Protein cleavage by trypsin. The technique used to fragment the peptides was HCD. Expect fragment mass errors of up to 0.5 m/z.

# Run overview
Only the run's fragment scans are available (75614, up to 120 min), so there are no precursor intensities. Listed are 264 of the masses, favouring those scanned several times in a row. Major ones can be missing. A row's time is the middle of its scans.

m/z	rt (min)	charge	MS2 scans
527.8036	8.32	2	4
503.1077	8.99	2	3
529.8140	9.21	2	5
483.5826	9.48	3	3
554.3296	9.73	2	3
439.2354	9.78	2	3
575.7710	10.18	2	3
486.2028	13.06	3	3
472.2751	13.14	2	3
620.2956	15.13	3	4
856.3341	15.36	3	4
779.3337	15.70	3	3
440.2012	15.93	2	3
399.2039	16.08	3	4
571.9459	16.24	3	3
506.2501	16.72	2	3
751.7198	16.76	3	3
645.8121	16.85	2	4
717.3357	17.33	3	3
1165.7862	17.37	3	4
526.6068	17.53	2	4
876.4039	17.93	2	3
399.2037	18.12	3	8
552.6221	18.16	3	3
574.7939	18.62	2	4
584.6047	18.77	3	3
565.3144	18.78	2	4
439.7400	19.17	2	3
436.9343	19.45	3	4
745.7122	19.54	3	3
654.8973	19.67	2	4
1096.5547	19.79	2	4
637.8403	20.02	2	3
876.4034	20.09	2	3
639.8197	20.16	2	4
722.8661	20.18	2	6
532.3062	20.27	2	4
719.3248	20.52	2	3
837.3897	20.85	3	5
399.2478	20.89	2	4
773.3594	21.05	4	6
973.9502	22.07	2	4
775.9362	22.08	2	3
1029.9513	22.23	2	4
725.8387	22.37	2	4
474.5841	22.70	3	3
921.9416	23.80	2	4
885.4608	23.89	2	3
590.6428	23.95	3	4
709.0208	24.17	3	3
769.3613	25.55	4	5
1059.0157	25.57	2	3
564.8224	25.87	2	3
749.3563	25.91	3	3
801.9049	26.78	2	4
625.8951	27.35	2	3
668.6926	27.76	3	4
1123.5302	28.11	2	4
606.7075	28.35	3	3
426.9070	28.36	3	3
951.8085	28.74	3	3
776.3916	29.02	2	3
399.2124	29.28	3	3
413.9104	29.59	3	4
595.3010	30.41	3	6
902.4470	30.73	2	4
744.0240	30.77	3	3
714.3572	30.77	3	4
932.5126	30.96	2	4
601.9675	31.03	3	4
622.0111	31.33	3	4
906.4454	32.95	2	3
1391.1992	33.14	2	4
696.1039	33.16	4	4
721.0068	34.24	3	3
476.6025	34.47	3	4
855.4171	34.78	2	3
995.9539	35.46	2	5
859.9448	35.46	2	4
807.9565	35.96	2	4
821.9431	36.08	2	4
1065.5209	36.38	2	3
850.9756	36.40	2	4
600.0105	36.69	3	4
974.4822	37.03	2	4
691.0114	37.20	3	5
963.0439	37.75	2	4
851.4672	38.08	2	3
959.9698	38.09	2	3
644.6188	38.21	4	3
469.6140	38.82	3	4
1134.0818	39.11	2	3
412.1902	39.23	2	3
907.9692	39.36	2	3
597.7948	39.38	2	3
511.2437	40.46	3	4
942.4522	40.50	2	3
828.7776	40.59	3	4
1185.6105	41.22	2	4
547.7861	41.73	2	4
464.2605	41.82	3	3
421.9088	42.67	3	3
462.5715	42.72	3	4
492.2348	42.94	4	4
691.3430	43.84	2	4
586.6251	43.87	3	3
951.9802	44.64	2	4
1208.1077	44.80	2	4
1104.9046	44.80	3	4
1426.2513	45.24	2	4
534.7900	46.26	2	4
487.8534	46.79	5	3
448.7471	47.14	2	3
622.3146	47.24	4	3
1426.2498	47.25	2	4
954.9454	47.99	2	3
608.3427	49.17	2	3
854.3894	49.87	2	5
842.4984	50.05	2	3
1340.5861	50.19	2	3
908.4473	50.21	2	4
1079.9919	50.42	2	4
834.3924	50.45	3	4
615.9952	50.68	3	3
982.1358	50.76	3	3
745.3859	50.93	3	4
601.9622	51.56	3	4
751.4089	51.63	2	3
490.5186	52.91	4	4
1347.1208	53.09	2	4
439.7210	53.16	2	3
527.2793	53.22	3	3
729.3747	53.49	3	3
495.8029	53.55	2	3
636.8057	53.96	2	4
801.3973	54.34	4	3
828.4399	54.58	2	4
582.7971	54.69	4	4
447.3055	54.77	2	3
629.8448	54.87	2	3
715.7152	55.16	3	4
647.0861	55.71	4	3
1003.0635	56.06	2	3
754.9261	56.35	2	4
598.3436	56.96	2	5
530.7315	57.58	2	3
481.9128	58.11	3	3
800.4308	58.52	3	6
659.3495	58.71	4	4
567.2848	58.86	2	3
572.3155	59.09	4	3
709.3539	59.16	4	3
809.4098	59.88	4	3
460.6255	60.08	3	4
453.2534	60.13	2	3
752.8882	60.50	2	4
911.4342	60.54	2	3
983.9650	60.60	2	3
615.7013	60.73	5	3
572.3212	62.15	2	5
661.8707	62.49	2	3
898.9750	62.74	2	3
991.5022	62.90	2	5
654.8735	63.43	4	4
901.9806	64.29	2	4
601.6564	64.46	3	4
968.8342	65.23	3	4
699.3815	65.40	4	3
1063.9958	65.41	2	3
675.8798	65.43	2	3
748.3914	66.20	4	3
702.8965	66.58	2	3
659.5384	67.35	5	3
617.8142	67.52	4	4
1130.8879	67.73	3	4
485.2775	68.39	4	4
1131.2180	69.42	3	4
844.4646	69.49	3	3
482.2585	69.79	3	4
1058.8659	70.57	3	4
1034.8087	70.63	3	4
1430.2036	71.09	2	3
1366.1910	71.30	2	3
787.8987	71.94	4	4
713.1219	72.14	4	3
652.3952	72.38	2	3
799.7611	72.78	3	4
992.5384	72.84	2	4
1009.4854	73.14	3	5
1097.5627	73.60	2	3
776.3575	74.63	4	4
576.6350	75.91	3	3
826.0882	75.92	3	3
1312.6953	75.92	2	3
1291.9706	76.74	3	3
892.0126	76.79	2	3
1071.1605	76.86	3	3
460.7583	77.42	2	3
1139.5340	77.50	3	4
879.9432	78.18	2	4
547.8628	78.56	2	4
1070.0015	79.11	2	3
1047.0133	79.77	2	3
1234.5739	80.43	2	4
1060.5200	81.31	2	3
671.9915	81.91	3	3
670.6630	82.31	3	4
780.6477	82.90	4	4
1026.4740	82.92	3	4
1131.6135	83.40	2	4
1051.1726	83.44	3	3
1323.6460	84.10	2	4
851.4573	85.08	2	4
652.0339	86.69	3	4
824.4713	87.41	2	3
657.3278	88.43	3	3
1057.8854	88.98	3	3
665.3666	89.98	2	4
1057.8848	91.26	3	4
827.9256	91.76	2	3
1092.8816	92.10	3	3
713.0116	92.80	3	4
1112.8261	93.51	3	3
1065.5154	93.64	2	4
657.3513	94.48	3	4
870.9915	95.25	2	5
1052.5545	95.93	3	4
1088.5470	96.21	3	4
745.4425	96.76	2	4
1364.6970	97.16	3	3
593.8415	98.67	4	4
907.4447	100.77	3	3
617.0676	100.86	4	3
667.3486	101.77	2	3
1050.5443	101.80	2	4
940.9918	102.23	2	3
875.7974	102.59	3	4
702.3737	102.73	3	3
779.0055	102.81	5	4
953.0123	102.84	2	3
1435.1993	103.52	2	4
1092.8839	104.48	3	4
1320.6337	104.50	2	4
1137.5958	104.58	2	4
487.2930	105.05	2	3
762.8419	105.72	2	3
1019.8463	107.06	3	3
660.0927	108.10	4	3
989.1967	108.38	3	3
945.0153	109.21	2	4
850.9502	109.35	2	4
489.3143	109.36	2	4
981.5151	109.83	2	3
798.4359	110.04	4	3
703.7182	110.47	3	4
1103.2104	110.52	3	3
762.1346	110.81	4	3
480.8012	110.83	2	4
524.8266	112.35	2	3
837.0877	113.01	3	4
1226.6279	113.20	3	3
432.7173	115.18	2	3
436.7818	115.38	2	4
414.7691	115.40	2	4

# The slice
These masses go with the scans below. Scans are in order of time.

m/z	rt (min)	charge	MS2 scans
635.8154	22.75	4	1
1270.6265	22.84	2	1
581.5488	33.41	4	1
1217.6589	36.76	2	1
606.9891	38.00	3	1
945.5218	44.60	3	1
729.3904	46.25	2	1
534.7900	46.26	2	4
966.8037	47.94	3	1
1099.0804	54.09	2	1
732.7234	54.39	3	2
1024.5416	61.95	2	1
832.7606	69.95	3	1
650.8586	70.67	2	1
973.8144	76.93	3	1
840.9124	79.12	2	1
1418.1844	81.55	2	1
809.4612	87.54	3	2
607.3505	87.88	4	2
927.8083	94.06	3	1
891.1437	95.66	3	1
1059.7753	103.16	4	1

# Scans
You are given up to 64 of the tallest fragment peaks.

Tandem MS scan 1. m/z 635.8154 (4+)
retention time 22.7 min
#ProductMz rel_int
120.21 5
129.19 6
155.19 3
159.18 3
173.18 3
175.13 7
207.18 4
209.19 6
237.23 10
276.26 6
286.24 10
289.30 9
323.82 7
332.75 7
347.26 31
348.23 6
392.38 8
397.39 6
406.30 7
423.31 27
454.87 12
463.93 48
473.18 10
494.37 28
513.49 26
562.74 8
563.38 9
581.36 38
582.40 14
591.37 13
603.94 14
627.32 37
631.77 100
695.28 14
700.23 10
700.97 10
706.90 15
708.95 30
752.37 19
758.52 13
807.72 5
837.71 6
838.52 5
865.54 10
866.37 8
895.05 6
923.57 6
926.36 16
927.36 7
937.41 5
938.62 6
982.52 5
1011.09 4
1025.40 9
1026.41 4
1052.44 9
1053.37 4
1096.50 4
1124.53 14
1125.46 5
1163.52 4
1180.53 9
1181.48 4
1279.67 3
Proposed peptides:
- ERHPGSFDVVHVKDANGNSFATR, very strong, 99%
Fragment ions: F immonium (120.21), y1 (175.13), y2 (276.26), b2 (286.24), b5++ (289.30), b6++ (332.75), y3 (347.26), b3 (423.31), b8++ (463.93), y13+++ (473.18), y4 (494.37), b9++ (513.49), b10++ (562.74), y5 (581.36), y5 iso1 (582.40), y6 (695.28), y20+++ (706.90), y13++ (708.95), y7 (752.37), y14++ (758.52), y16++ (865.54), b16++ (895.05), b17++ (923.57), b8 (926.36), b8 iso1 (927.36), y9 (937.41), y18++ (982.52), y19++ (1011.09), b9 (1025.40), b9 iso1 (1026.41), y10 (1052.44), y10 iso1 (1053.37), b10 (1124.53), b10 iso1 (1125.46), y11 (1180.53), y11 iso1 (1181.48), y12 (1279.67)

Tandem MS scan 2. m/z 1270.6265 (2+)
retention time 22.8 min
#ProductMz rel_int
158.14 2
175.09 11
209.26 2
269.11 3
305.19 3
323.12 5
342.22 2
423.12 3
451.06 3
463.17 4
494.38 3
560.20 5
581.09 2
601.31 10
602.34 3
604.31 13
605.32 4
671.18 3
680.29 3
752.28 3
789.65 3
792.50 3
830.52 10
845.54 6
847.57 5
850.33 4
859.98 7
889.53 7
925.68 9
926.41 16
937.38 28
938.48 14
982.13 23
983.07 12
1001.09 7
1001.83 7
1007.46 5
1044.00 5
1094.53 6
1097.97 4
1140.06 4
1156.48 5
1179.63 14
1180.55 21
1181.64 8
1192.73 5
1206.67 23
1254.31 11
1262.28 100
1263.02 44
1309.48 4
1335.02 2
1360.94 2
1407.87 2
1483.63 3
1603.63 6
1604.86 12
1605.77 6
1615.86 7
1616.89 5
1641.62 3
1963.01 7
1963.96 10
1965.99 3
Same neutral mass as scan 1, at another charge and at about the same time. The peaks in common include that scan's b3, b8, y1, y4, y7, y9 and y11.
Proposed peptides:
- ERHPGSFDVVHVKDANGNSFATR, very strong, 99%
Fragment ions: y1-NH3 (158.14), y1 (175.09), b2-NH3 (269.11), b3 (423.12), y4 (494.38), b5-NH3 (560.20), y7 (752.28), b8 (926.41), y9 (937.38), y9 iso1 (938.48), b9-H2O (1007.46), y11 (1180.55), y11 iso1 (1181.64), y18 (1963.96)

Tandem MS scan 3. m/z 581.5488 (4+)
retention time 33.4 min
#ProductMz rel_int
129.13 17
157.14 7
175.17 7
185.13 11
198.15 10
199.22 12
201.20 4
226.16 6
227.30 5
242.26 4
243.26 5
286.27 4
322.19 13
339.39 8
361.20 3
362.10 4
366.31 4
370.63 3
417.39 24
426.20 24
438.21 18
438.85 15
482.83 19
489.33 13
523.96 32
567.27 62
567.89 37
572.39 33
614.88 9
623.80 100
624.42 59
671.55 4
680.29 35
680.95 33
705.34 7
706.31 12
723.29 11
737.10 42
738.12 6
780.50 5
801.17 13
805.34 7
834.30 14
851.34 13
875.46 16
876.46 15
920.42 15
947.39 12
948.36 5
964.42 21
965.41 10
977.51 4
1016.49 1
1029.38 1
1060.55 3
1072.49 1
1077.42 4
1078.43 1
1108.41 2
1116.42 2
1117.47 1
Proposed peptides:
- QGEHTGIQLILSGEESQRGQR, very strong, 99%
Fragment ions: y1-H2O (157.14), y1 (175.17), y2-NH3 (286.27), b7++ (362.10), y6++ (366.31), b8++ (426.20), b9++ (482.83), y9++ (523.96), y10++ (567.27), y15+++ (572.39), y11-H2O++ (614.88), y11++ (623.80), y12-H2O++ (671.55), y12++ (680.29), b7-H2O (705.34), b7-NH3 (706.31), b7 (723.29), y13++ (737.10), y14++ (801.17), b8-NH3 (834.30), b8 (851.34), b9-NH3 (947.39), b9-NH3 iso1 (948.36), b9 (964.42), b9 iso1 (965.41), b10 (1077.42), b10 iso1 (1078.43)

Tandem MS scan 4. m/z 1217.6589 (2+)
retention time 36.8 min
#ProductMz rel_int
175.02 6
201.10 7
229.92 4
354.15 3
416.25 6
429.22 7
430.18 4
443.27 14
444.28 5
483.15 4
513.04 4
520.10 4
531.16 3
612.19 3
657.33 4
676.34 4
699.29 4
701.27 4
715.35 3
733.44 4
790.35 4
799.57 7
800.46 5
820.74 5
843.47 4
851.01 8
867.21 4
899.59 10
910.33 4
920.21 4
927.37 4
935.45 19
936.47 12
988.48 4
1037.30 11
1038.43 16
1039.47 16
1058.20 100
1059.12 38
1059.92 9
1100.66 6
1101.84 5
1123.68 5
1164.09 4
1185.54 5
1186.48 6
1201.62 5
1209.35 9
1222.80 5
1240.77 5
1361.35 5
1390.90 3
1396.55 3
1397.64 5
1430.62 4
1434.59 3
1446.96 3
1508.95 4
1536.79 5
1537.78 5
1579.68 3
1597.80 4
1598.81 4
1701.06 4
Proposed peptides:
- TQQAAQANITLQEQIEAIHKAK, strong, 90%
Fragment ions: y2-NH3 (201.10), b2 (229.92), b4 (429.22), b7 (699.29), y9 (1037.30), b11-NH3 (1123.68), y12-NH3 (1390.90), b13 (1397.64)

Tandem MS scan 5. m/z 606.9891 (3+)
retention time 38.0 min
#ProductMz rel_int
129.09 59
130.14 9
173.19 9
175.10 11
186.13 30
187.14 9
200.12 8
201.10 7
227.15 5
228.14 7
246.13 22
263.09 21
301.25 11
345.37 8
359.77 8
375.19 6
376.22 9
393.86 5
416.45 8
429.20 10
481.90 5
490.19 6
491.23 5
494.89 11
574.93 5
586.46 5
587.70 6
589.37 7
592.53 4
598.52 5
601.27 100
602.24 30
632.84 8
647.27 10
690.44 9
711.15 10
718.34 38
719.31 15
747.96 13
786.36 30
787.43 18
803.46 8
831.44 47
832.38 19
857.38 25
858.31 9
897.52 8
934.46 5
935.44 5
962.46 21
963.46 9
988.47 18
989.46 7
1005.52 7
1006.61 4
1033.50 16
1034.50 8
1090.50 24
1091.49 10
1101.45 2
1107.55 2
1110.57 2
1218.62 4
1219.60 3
Proposed peptides:
- TRIFEAIMAGKPEEAR, very strong, 99%
Fragment ions: y1 (175.10), b3++ (186.13), y2-H2O (228.14), y2 (246.13), y5++ (301.25), b6++ (359.77), y3 (375.19), y7++ (393.86), b7++ (416.45), y8++ (429.20), b8++ (481.90), y9++ (494.89), y5 (601.27), y5 iso1 (602.24), b5 (647.27), b6 (718.34), b6 iso1 (719.31), y7 (786.36), a7 (803.46), b7 (831.44), b7 iso1 (832.38), y8 (857.38), y8 iso1 (858.31), b8 (962.46), b8 iso1 (963.46), y9 (988.47), y9 iso1 (989.46), b9 (1033.50), b9 iso1 (1034.50), b10 (1090.50), b10 iso1 (1091.49), y10 (1101.45), b11 (1218.62), b11 iso1 (1219.60)

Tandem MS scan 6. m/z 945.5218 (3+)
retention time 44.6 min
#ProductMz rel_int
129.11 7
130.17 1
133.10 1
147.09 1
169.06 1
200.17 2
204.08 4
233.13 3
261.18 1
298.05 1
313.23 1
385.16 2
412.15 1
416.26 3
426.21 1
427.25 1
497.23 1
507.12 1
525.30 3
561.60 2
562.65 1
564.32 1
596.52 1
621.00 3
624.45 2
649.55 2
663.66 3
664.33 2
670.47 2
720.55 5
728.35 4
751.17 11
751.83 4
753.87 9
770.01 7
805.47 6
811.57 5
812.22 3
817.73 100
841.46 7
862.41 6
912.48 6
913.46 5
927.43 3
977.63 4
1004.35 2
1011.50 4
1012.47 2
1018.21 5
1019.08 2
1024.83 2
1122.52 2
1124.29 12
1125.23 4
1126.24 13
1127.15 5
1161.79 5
Proposed peptides:
- SLPVSGTLEQVASRLSSKVAAEVPHGSK, very weak, 35%
- ERIQKILATGANVILTTGGIDDMYLK isolated at M+1, very weak, 20%
- ERIQKILATGAN[Deamidated]VILTTGGIDDMYLK, very weak, 5%
Fragment ions for the first candidate: y1-H2O (129.11), y5 (525.30), b15++ (770.01), y16-H2O++ (817.73), y10-NH3 (977.63), y11 (1122.52)

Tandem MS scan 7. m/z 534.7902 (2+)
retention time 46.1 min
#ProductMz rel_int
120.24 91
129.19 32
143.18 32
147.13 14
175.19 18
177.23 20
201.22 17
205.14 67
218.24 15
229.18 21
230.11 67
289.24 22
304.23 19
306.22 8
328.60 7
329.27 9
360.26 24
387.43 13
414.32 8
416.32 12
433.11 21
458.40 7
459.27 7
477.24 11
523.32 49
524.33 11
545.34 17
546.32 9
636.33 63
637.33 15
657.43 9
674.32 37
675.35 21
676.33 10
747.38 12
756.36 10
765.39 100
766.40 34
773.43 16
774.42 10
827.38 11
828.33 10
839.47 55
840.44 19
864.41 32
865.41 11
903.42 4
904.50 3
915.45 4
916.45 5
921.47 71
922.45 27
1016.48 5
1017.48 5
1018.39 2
Proposed peptides:
- FGVEIYAAAK, very strong, 99%
Fragment ions: y1-H2O (129.19), y1 (147.13), a2 (177.23), b2 (205.14), y2 (218.24), y3 (289.24), b3 (304.23), y4 (360.26), b4 (433.11), y5 (523.32), y5 iso1 (524.33), y6 (636.33), y6 iso1 (637.33), y7-H2O (747.38), y7 (765.39), y7 iso1 (766.40), y8 (864.41), y8 iso1 (865.41), y9-H2O (903.42), y9 (921.47)

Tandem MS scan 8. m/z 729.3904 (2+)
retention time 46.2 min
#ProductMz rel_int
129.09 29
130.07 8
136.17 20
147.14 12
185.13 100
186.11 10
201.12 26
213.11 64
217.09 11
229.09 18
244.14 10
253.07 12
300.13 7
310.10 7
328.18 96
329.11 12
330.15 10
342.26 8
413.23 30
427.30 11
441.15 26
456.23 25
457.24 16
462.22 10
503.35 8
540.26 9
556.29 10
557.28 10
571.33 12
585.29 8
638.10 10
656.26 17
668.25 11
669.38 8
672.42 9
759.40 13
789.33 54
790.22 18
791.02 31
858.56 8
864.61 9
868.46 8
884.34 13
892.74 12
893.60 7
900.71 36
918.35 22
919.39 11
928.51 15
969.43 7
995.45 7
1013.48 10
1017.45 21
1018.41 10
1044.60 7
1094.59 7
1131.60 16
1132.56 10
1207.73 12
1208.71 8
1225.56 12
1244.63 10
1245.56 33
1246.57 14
Proposed peptides:
- LVDIVEPTEKTVD, very strong, 99%
Fragment ions: a2 (185.13), b2 (213.11), a3 (300.13), b3-H2O (310.10), b3 (328.18), a4 (413.23), b4 (441.15), y4 (462.22), b5 (540.26), b6 (669.38), y7 (789.33), y7 iso1 (790.22), y8 (918.35), y8 iso1 (919.39), y9 (1017.45), y9 iso1 (1018.41), b11 (1225.56), y11 (1245.56), y11 iso1 (1246.57)

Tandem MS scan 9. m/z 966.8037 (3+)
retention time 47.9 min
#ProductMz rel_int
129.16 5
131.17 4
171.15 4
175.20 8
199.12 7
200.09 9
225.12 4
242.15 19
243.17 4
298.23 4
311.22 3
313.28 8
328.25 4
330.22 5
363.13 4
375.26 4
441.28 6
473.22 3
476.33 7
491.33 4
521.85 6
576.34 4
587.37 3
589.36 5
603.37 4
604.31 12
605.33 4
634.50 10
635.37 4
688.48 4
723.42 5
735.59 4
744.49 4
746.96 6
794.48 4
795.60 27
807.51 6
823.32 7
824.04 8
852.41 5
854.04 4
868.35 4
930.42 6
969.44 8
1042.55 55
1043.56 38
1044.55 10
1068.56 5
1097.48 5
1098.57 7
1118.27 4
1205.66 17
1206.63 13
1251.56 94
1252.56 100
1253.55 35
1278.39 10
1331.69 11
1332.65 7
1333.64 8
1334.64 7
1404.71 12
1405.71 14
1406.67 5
Proposed peptides: none found

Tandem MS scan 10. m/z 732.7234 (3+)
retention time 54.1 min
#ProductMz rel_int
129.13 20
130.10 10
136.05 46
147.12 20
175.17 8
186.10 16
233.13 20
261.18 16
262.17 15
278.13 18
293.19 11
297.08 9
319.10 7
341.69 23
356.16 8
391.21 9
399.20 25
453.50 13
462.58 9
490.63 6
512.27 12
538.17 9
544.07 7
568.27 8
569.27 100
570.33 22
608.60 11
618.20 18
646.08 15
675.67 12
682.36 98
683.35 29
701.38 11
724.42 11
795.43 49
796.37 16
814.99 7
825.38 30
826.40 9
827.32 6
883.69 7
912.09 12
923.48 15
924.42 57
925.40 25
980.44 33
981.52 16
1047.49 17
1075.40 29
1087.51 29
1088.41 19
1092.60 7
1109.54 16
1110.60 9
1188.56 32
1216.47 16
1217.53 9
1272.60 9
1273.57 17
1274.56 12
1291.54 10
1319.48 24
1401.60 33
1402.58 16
Proposed peptides:
- LFLGHGAEVYEGQIIGIHSR, very strong, 99%
Fragment ions: Y immonium (136.05), y1 (175.17), a2 (233.13), b2 (261.18), y6++ (341.69), b3-H2O (356.16), y3 (399.20), y9++ (490.63), y4 (512.27), b5 (568.27), y5 (569.27), y5 iso1 (570.33), y17+++ or b11++ (608.60), y18+++ or b18+++ (646.08), y6 (682.36), y6 iso1 (683.35), b13++ (701.38), y7 (795.43), y7 iso1 (796.37), y15++ (814.99), b8 (825.38), b8 iso1 (826.40), y16++ (883.69), y17++ (912.09), y8 (923.48), b9 (924.42), b9 iso1 (925.40), y9 (980.44), y9 iso1 (981.52), b10 (1087.51), b10 iso1 (1088.41), y10-NH3 (1092.60), y10 (1109.54), y10 iso1 (1110.60), b11 (1216.47), b11 iso1 (1217.53), y11 (1272.60), b12 (1273.57), b12 iso1 (1274.56), b13 (1401.60), b13 iso1 (1402.58)

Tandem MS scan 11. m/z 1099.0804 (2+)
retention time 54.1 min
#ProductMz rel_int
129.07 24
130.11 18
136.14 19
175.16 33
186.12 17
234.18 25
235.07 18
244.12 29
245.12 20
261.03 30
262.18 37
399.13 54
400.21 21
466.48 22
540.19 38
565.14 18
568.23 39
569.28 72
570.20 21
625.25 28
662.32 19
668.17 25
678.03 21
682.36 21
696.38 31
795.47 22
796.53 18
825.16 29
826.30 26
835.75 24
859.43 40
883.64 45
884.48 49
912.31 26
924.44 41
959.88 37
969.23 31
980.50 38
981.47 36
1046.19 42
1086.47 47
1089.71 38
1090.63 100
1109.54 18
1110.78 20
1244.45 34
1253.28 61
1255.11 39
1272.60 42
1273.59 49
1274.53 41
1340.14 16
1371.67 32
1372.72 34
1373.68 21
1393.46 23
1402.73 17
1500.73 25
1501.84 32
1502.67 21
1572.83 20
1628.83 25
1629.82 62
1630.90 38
Proposed peptides:
- LFLGHGAEVYEGQIIGIHSR isolated at M+1, moderate, 80%
- LFLGHGAEVYEGQ[Deamidated]IIGIHSR, very weak, 5%
Fragment ions for the first candidate: Y immonium (136.14), y1 (175.16), y2-H2O or b2-NH3 (244.12), b2 (261.03), y2 (262.18), y3 (399.13), b5 (568.23), y5 (569.28), y5 iso1 (570.20), b6 (625.25), y6 (682.36), b7 (696.38), y7 (795.47), y16++ (883.64), b9 (924.44), y9 (980.50), parent-H2O++ (1089.71), y10 (1109.54), y11 (1272.60), b12 (1273.59), b12 iso1 (1274.53), y12 (1371.67), y12 iso1 (1372.72), y13 (1500.73), y15 (1628.83)

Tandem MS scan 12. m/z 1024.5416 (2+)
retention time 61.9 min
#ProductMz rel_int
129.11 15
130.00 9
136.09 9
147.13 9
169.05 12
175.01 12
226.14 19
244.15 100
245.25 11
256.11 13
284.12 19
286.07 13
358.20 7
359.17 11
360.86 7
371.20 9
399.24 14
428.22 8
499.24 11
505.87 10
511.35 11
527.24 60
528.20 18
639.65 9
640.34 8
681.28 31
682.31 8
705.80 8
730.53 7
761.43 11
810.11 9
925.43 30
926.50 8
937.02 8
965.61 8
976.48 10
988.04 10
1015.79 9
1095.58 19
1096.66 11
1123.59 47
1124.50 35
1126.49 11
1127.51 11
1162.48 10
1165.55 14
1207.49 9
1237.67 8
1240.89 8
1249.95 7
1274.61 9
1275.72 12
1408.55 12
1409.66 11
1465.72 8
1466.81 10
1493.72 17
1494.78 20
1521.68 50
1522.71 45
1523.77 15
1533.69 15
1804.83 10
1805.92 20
Proposed peptides:
- RAEAAPAATGGGIPGMLPWPK, very strong, 99%
Fragment ions: a1 (129.11), y1 (147.13), y2-H2O (226.14), y2 (244.15), b4 (428.22), b5 (499.24), b12++ (505.87), y4 (527.24), y4 iso1 (528.20), y5 (640.34), b17++ (761.43), b18++ (810.11), y8 (925.43), y8 iso1 (926.50), parent-H2O++ (1015.79), y10 (1095.58), y10 iso1 (1096.66), b13 (1123.59), b13 iso1 (1124.50), b16 (1408.55), b16 iso1 (1409.66), a17 (1493.72), b17 (1521.68), b17 iso1 (1522.71), b19 (1804.83)

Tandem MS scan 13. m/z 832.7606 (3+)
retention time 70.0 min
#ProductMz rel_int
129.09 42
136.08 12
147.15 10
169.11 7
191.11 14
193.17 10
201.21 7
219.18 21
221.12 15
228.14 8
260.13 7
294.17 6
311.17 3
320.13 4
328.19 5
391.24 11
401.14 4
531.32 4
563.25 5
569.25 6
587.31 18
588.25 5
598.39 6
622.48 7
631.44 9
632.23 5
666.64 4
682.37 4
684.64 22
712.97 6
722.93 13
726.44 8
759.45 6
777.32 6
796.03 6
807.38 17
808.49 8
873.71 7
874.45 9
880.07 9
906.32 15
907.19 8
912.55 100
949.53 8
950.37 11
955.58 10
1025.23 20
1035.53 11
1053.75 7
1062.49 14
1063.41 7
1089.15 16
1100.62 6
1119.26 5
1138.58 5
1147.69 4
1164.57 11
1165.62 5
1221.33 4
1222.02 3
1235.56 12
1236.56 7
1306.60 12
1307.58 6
Proposed peptides:
- GYVKDVDDGLKAAEEVGYPVMIK, very strong, 99%
Fragment ions: y1-H2O (129.09), Y immonium (136.08), y1 (147.15), a2 (193.17), b2 (221.12), y2 (260.13), y5++ (294.17), b3 (320.13), y3 (391.24), b5 (563.25), y5-H2O (569.25), y5 (587.31), y5 iso1 (588.25), b12-H2O++ (622.48), b12++ (631.44), b7 (777.32), b15++ (796.03), y7 (807.38), y7 iso1 (808.49), b9 (949.53), b18++ (955.58), y19++ (1025.23), y9 (1035.53), b20++ (1053.75), b10 (1062.49), b10 iso1 (1063.41), y20++ (1089.15), b21++ (1119.26), y21++ (1138.58), y10 (1164.57), y10 iso1 (1165.62), y11 (1235.56), y11 iso1 (1236.56), y12 (1306.60), y12 iso1 (1307.58)

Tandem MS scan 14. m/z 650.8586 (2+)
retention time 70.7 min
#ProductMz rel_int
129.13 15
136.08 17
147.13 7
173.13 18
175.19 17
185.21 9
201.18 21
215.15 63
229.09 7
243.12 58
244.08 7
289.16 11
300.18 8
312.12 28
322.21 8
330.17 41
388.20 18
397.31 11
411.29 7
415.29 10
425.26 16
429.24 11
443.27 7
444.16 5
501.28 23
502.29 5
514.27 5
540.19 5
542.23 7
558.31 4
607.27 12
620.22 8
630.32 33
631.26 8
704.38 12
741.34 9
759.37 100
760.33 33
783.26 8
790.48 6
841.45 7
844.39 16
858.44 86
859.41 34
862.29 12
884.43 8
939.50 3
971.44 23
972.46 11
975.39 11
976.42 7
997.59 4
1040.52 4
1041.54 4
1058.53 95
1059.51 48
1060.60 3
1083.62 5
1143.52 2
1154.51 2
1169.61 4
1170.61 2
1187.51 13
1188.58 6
Proposed peptides:
- LESILVDAAGNAK, moderate, 65%
- LESIVLDAAGNAK, very weak, 25%
Fragment ions for the first candidate: y1-H2O (129.13), y1 (147.13), y2-NH3 (201.18), a2 (215.15), b2 (243.12), b3-H2O (312.12), b3 (330.17), a4 (415.29), b4-H2O (425.26), y6-NH3 (514.27), y9 (858.44), y9 iso1 (859.41), a9 (884.43), y10 (971.44), y10 iso1 (972.46), y11-H2O (1040.52), y11 (1058.53), y11 iso1 (1059.51), b11 (1083.62), b12 (1154.51), y12-H2O (1169.61), y12 (1187.51), y12 iso1 (1188.58)

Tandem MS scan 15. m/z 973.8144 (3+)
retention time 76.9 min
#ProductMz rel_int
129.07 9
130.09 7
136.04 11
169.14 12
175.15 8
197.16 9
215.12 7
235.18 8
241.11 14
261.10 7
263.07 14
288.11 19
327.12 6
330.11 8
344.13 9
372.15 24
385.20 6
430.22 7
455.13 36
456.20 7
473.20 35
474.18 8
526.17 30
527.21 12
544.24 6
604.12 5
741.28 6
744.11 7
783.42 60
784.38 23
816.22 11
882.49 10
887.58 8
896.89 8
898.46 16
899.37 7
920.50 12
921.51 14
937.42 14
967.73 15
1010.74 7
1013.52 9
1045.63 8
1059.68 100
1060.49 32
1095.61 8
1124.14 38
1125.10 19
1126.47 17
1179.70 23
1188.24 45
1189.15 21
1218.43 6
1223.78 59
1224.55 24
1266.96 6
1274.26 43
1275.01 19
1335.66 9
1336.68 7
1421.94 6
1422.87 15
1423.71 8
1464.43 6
Proposed peptides:
- [Carbamyl]-TDLTAQEPAWQTRDHLDDPVIGELR, weak, 60%
Fragment ions: y1 (175.15), y2 (288.11), y7 (783.42), y7 iso1 (784.38), y21+++ or b21+++ (816.22), y15++ (882.49), y23+++ (887.58), y8 (898.46), parent-H2O+++ (967.73), y9 (1013.52), y18++ (1059.68), y19++ (1124.14), y10 (1126.47), y20++ (1188.24), y21++ or b21++ (1223.78), y22++ (1274.26)

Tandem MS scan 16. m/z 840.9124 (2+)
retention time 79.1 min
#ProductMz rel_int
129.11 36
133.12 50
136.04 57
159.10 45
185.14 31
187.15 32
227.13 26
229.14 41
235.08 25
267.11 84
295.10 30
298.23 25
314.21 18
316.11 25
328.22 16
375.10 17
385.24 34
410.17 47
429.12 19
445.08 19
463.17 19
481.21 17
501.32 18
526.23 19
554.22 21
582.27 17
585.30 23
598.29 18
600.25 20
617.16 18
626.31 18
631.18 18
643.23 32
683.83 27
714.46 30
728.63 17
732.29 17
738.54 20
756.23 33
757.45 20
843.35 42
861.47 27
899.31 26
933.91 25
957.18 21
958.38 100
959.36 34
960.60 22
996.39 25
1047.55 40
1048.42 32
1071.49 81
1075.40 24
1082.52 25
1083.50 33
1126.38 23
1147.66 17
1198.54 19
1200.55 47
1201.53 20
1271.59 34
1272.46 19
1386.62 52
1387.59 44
Proposed peptides:
- FFDAELDEESIRPI, very strong, 99%
Fragment ions: y2 (229.14), a2 (267.11), b2 (295.10), y3 (385.24), b3 (410.17), b4-H2O (463.17), b4 (481.21), a5 (582.27), y5 (585.30), y6 (714.46), y7 (843.35), y8 (958.38), y8 iso1 (959.36), y9 (1071.49), y10 (1200.55), y10 iso1 (1201.53), y11 (1271.59), y11 iso1 (1272.46), y12 (1386.62), y12 iso1 (1387.59)

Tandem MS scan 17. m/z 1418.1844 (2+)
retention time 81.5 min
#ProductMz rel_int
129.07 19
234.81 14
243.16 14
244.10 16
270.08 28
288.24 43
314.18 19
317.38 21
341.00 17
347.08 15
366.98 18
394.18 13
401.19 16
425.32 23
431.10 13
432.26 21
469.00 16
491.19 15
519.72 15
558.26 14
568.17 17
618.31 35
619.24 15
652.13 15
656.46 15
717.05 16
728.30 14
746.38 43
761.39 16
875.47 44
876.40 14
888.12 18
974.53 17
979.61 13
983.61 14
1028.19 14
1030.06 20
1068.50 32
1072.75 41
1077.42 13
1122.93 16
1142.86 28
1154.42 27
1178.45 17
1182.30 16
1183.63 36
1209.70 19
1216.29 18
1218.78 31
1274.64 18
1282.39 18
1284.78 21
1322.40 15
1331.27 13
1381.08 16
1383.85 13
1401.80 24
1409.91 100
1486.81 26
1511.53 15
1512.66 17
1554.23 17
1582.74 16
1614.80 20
Proposed peptides:
- SSILAGYSQSNQLSDYFVEQWREK, very strong, 99%
Fragment ions: y1-H2O (129.07), b3-H2O (270.08), b3 (288.24), b4 (401.19), y3 (432.26), y4 (618.31), y4 iso1 (619.24), y5 (746.38), b8-H2O (761.39), y6 (875.47), y6 iso1 (876.40), y7 (974.53), y17++ (1072.75), y18++ (1154.42), y21++ (1274.64), y9 (1284.78), y22++ (1331.27), y11 (1486.81), y12-NH3 (1582.74)

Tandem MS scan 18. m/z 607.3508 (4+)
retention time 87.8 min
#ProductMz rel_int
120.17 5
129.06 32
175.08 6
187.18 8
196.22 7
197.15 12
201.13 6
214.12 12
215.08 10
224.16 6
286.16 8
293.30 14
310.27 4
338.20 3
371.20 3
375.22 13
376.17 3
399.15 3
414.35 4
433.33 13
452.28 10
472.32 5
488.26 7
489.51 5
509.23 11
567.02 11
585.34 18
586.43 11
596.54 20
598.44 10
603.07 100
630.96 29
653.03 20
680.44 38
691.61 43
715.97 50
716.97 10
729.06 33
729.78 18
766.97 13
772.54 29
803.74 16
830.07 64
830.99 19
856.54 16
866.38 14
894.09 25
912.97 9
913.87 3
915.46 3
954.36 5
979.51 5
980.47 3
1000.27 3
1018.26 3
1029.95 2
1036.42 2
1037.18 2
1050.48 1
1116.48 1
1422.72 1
Proposed peptides:
- QLIDGIKDLAVQYRDIPLLSR, very strong, 99%
Fragment ions: y1 (175.08), a2 (214.12), b2-H2O (224.16), y5++ (293.30), b3-NH3 (338.20), y3 (375.22), y3 iso1 (376.17), b4-H2O (452.28), y4 (488.26), b5-H2O (509.23), y9++ (567.02), y5 (585.34), y15+++ (596.54), parent-H2O++++ (603.07), y10++ (630.96), y17+++ (653.03), y11++ (680.44), y18+++ (691.61), y12++ (715.97), b13++ (729.78), y20+++ (766.97), y13++ (772.54), y14++ (830.07), b8-NH3 (866.38), y15++ (894.09), b16-NH3++ or b16-H2O++ (912.97), y18++ (1036.42), b10-NH3 (1050.48)

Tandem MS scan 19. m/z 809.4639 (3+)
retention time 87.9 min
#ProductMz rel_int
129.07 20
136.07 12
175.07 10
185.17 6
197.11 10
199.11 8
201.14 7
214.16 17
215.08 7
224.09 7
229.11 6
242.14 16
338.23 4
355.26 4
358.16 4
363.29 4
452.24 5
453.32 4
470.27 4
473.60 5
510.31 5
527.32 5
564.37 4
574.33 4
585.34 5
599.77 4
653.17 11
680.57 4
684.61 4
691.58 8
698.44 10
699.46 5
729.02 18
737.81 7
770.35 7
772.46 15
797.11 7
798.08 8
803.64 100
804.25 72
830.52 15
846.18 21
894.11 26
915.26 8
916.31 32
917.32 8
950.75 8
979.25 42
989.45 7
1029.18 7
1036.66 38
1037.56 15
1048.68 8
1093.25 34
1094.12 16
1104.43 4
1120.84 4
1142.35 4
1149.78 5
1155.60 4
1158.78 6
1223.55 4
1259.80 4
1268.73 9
The same neutral mass as scan 18, at another charge and at about the same time. The peaks in common include that scan's y1, y5, y13++, y15++, y17+++, y18++ and y18+++.
Proposed peptides:
- QLIDGIKDLAVQYRDIPLLSR, very strong, 99%
Fragment ions: Y immonium (136.07), y1 (175.07), a2 (214.16), b2-H2O (224.09), b2 (242.14), b3-NH3 (338.23), b3 (355.26), y3-NH3 (358.16), b4-H2O (452.24), b5-NH3 (510.31), b5 (527.32), y5 (585.34), y17+++ (653.17), y18+++ (691.58), y6 (698.44), y6 iso1 (699.46), y13++ (772.46), parent-H2O+++ (803.64), y15++ (894.11), y16++ (950.75), y17++ (979.25), y18++ (1036.66), y19++ (1093.25)

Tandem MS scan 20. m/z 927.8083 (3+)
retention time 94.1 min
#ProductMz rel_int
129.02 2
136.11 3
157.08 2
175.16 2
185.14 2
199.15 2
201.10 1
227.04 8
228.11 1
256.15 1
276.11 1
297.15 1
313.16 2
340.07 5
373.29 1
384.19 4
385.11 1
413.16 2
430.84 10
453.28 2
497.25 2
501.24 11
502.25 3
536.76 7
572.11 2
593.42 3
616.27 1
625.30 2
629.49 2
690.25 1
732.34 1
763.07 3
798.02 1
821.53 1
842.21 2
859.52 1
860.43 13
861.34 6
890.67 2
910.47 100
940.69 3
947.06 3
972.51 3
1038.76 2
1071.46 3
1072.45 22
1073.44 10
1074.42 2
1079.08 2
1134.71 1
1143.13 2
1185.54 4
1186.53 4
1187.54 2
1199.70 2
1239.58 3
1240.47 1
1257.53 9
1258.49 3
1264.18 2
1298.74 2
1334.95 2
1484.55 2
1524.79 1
Proposed peptides:
- SPAGAIQFEAVDAPEIIPDPFDPSK[Acetyl]K, strong, 85%
Fragment ions: b2 (185.14), b5 (384.19), b5 iso1 (385.11), y7++ (430.84), b6 (497.25), y4 (501.24), y4 iso1 (502.25), y9++ (536.76), y10++ (593.42), b7 (625.30), b13++ (629.49), y13++ (763.07), y7 (860.43), y7 iso1 (861.34), b10 (972.51), b11 (1071.46), y9 (1072.45), y9 iso1 (1073.44), y20++ (1143.13), y10 (1185.54), b12 (1186.53), b12 iso1 (1187.54), y21++ (1199.70), b13-H2O (1239.58), b13-H2O iso1 (1240.47), b13 (1257.53), b13 iso1 (1258.49), y11 (1298.74)

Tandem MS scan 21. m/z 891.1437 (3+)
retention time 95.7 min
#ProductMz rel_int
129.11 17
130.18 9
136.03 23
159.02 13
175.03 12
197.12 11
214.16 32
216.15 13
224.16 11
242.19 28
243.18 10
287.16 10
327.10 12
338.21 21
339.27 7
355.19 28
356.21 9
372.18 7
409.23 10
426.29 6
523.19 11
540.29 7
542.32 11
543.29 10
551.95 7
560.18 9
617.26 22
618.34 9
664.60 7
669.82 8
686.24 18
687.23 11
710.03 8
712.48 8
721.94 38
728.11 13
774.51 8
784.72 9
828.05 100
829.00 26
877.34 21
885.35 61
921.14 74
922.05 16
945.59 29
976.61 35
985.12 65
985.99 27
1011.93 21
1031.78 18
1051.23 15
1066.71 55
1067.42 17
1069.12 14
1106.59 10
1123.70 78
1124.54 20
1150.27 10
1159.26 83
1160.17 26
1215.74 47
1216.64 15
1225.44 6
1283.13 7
Proposed peptides:
- QLLANYQSVPN[Deamidated]NLISAIVDANRTR, weak, 55%
- QLLANYQSVPN[Deamidated]NIISAIVDANRTR, very weak, 20%
- QLLANYQSVPNNLISAIVDAN[Deamidated]RTR, very weak, 15%
Fragment ions for the first candidate: Y immonium (136.03), y1 (175.03), a2 (214.16), b2-H2O (224.16), b2 (242.19), a3 (327.10), b3-NH3 (338.21), b3 (355.19), b3 iso1 (356.21), b4-NH3 (409.23), b4 (426.29), b5 (540.29), y10++ (551.95), y5 (617.26), y5 iso1 (618.34), y13++ (721.94), y15++ (828.05), y16++ (877.34), parent-H2O+++ (885.35), y17++ or b17++ (921.14), y18++ (985.12), y19++ (1066.71), y20++ (1123.70), y21-H2O++ (1150.27), y21++ (1159.26), y11 or y22++ (1215.74)

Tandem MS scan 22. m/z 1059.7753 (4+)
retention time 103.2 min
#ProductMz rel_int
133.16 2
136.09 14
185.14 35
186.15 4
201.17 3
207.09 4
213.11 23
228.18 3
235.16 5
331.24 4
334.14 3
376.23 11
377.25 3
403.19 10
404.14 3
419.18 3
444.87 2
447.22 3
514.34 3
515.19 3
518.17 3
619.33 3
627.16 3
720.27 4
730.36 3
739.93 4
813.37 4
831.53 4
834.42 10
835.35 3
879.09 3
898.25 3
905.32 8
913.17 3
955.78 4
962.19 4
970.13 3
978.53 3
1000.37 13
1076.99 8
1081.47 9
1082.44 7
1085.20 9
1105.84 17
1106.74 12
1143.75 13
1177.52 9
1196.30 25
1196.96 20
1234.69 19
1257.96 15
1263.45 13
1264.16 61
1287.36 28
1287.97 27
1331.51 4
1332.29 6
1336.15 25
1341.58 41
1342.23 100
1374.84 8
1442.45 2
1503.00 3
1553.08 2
Proposed peptides:
- IVYASN[Deamidated]GTLSDNDRASLATDIQGLRDQLLNLANTTDGNGR isolated at M+2, moderate, 80%
- IVYASNGTLSDN[Deamidated]DRASLATDIQGLRDQLLNLANTTDGNGR isolated at M+2, very weak, 5%
Fragment ions for the first candidate: Y immonium (136.09), a2 (185.14), b2 (213.11), b3 (376.23), b3 iso1 (377.25), y4 (403.19), y4 iso1 (404.14), b4 (447.22), y5 (518.17), y6 (619.33), y7 (720.27), y8 (834.42), y8 iso1 (835.35), y9 (905.32), y28+++ or y10-H2O (1000.37), y30+++ or y20-NH3++ (1076.99), b21-NH3++ or b21-H2O++ (1081.47), y20++ (1085.20), y31+++ (1105.84), y34+++ (1196.30), y35+++ (1234.69), y36+++ (1263.45), y37+++ (1287.36), y38+++ (1341.58), b26++ (1374.84), y27++ (1442.45)

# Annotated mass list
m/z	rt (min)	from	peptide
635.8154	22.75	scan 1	ERHPGSFDVVHVKDANGNSFATR
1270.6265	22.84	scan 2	ERHPGSFDVVHVKDANGNSFATR
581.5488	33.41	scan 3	QGEHTGIQLILSGEESQRGQR
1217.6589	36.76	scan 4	TQQAAQANITLQEQIEAIHKAK
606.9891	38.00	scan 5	TRIFEAIMAGKPEEAR
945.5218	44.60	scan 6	SLPVSGTLEQVASRLSSKVAAEVPHGSK (only a guess)
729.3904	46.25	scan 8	LVDIVEPTEKTVD
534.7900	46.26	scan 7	FGVEIYAAAK
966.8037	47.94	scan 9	unknown
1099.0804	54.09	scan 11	LFLGHGAEVYEGQIIGIHSR isolated at M+1 (uncertain)
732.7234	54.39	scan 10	LFLGHGAEVYEGQIIGIHSR
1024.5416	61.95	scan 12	RAEAAPAATGGGIPGMLPWPK
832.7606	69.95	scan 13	GYVKDVDDGLKAAEEVGYPVMIK
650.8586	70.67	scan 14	LESILVDAAGNAK (uncertain)
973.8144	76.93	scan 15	[Carbamyl]-TDLTAQEPAWQTRDHLDDPVIGELR (uncertain)
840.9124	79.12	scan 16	FFDAELDEESIRPI
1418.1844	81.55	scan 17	SSILAGYSQSNQLSDYFVEQWREK
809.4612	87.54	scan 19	QLIDGIKDLAVQYRDIPLLSR
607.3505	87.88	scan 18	QLIDGIKDLAVQYRDIPLLSR
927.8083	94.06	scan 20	SPAGAIQFEAVDAPEIIPDPFDPSK[Acetyl]K
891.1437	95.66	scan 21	QLLANYQSVPN[Deamidated]NLISAIVDANRTR (site uncertain)
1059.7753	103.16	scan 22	IVYASN[Deamidated]GTLSDNDRASLATDIQGLRDQLLNLANTTDGNGR isolated at M+2 (uncertain)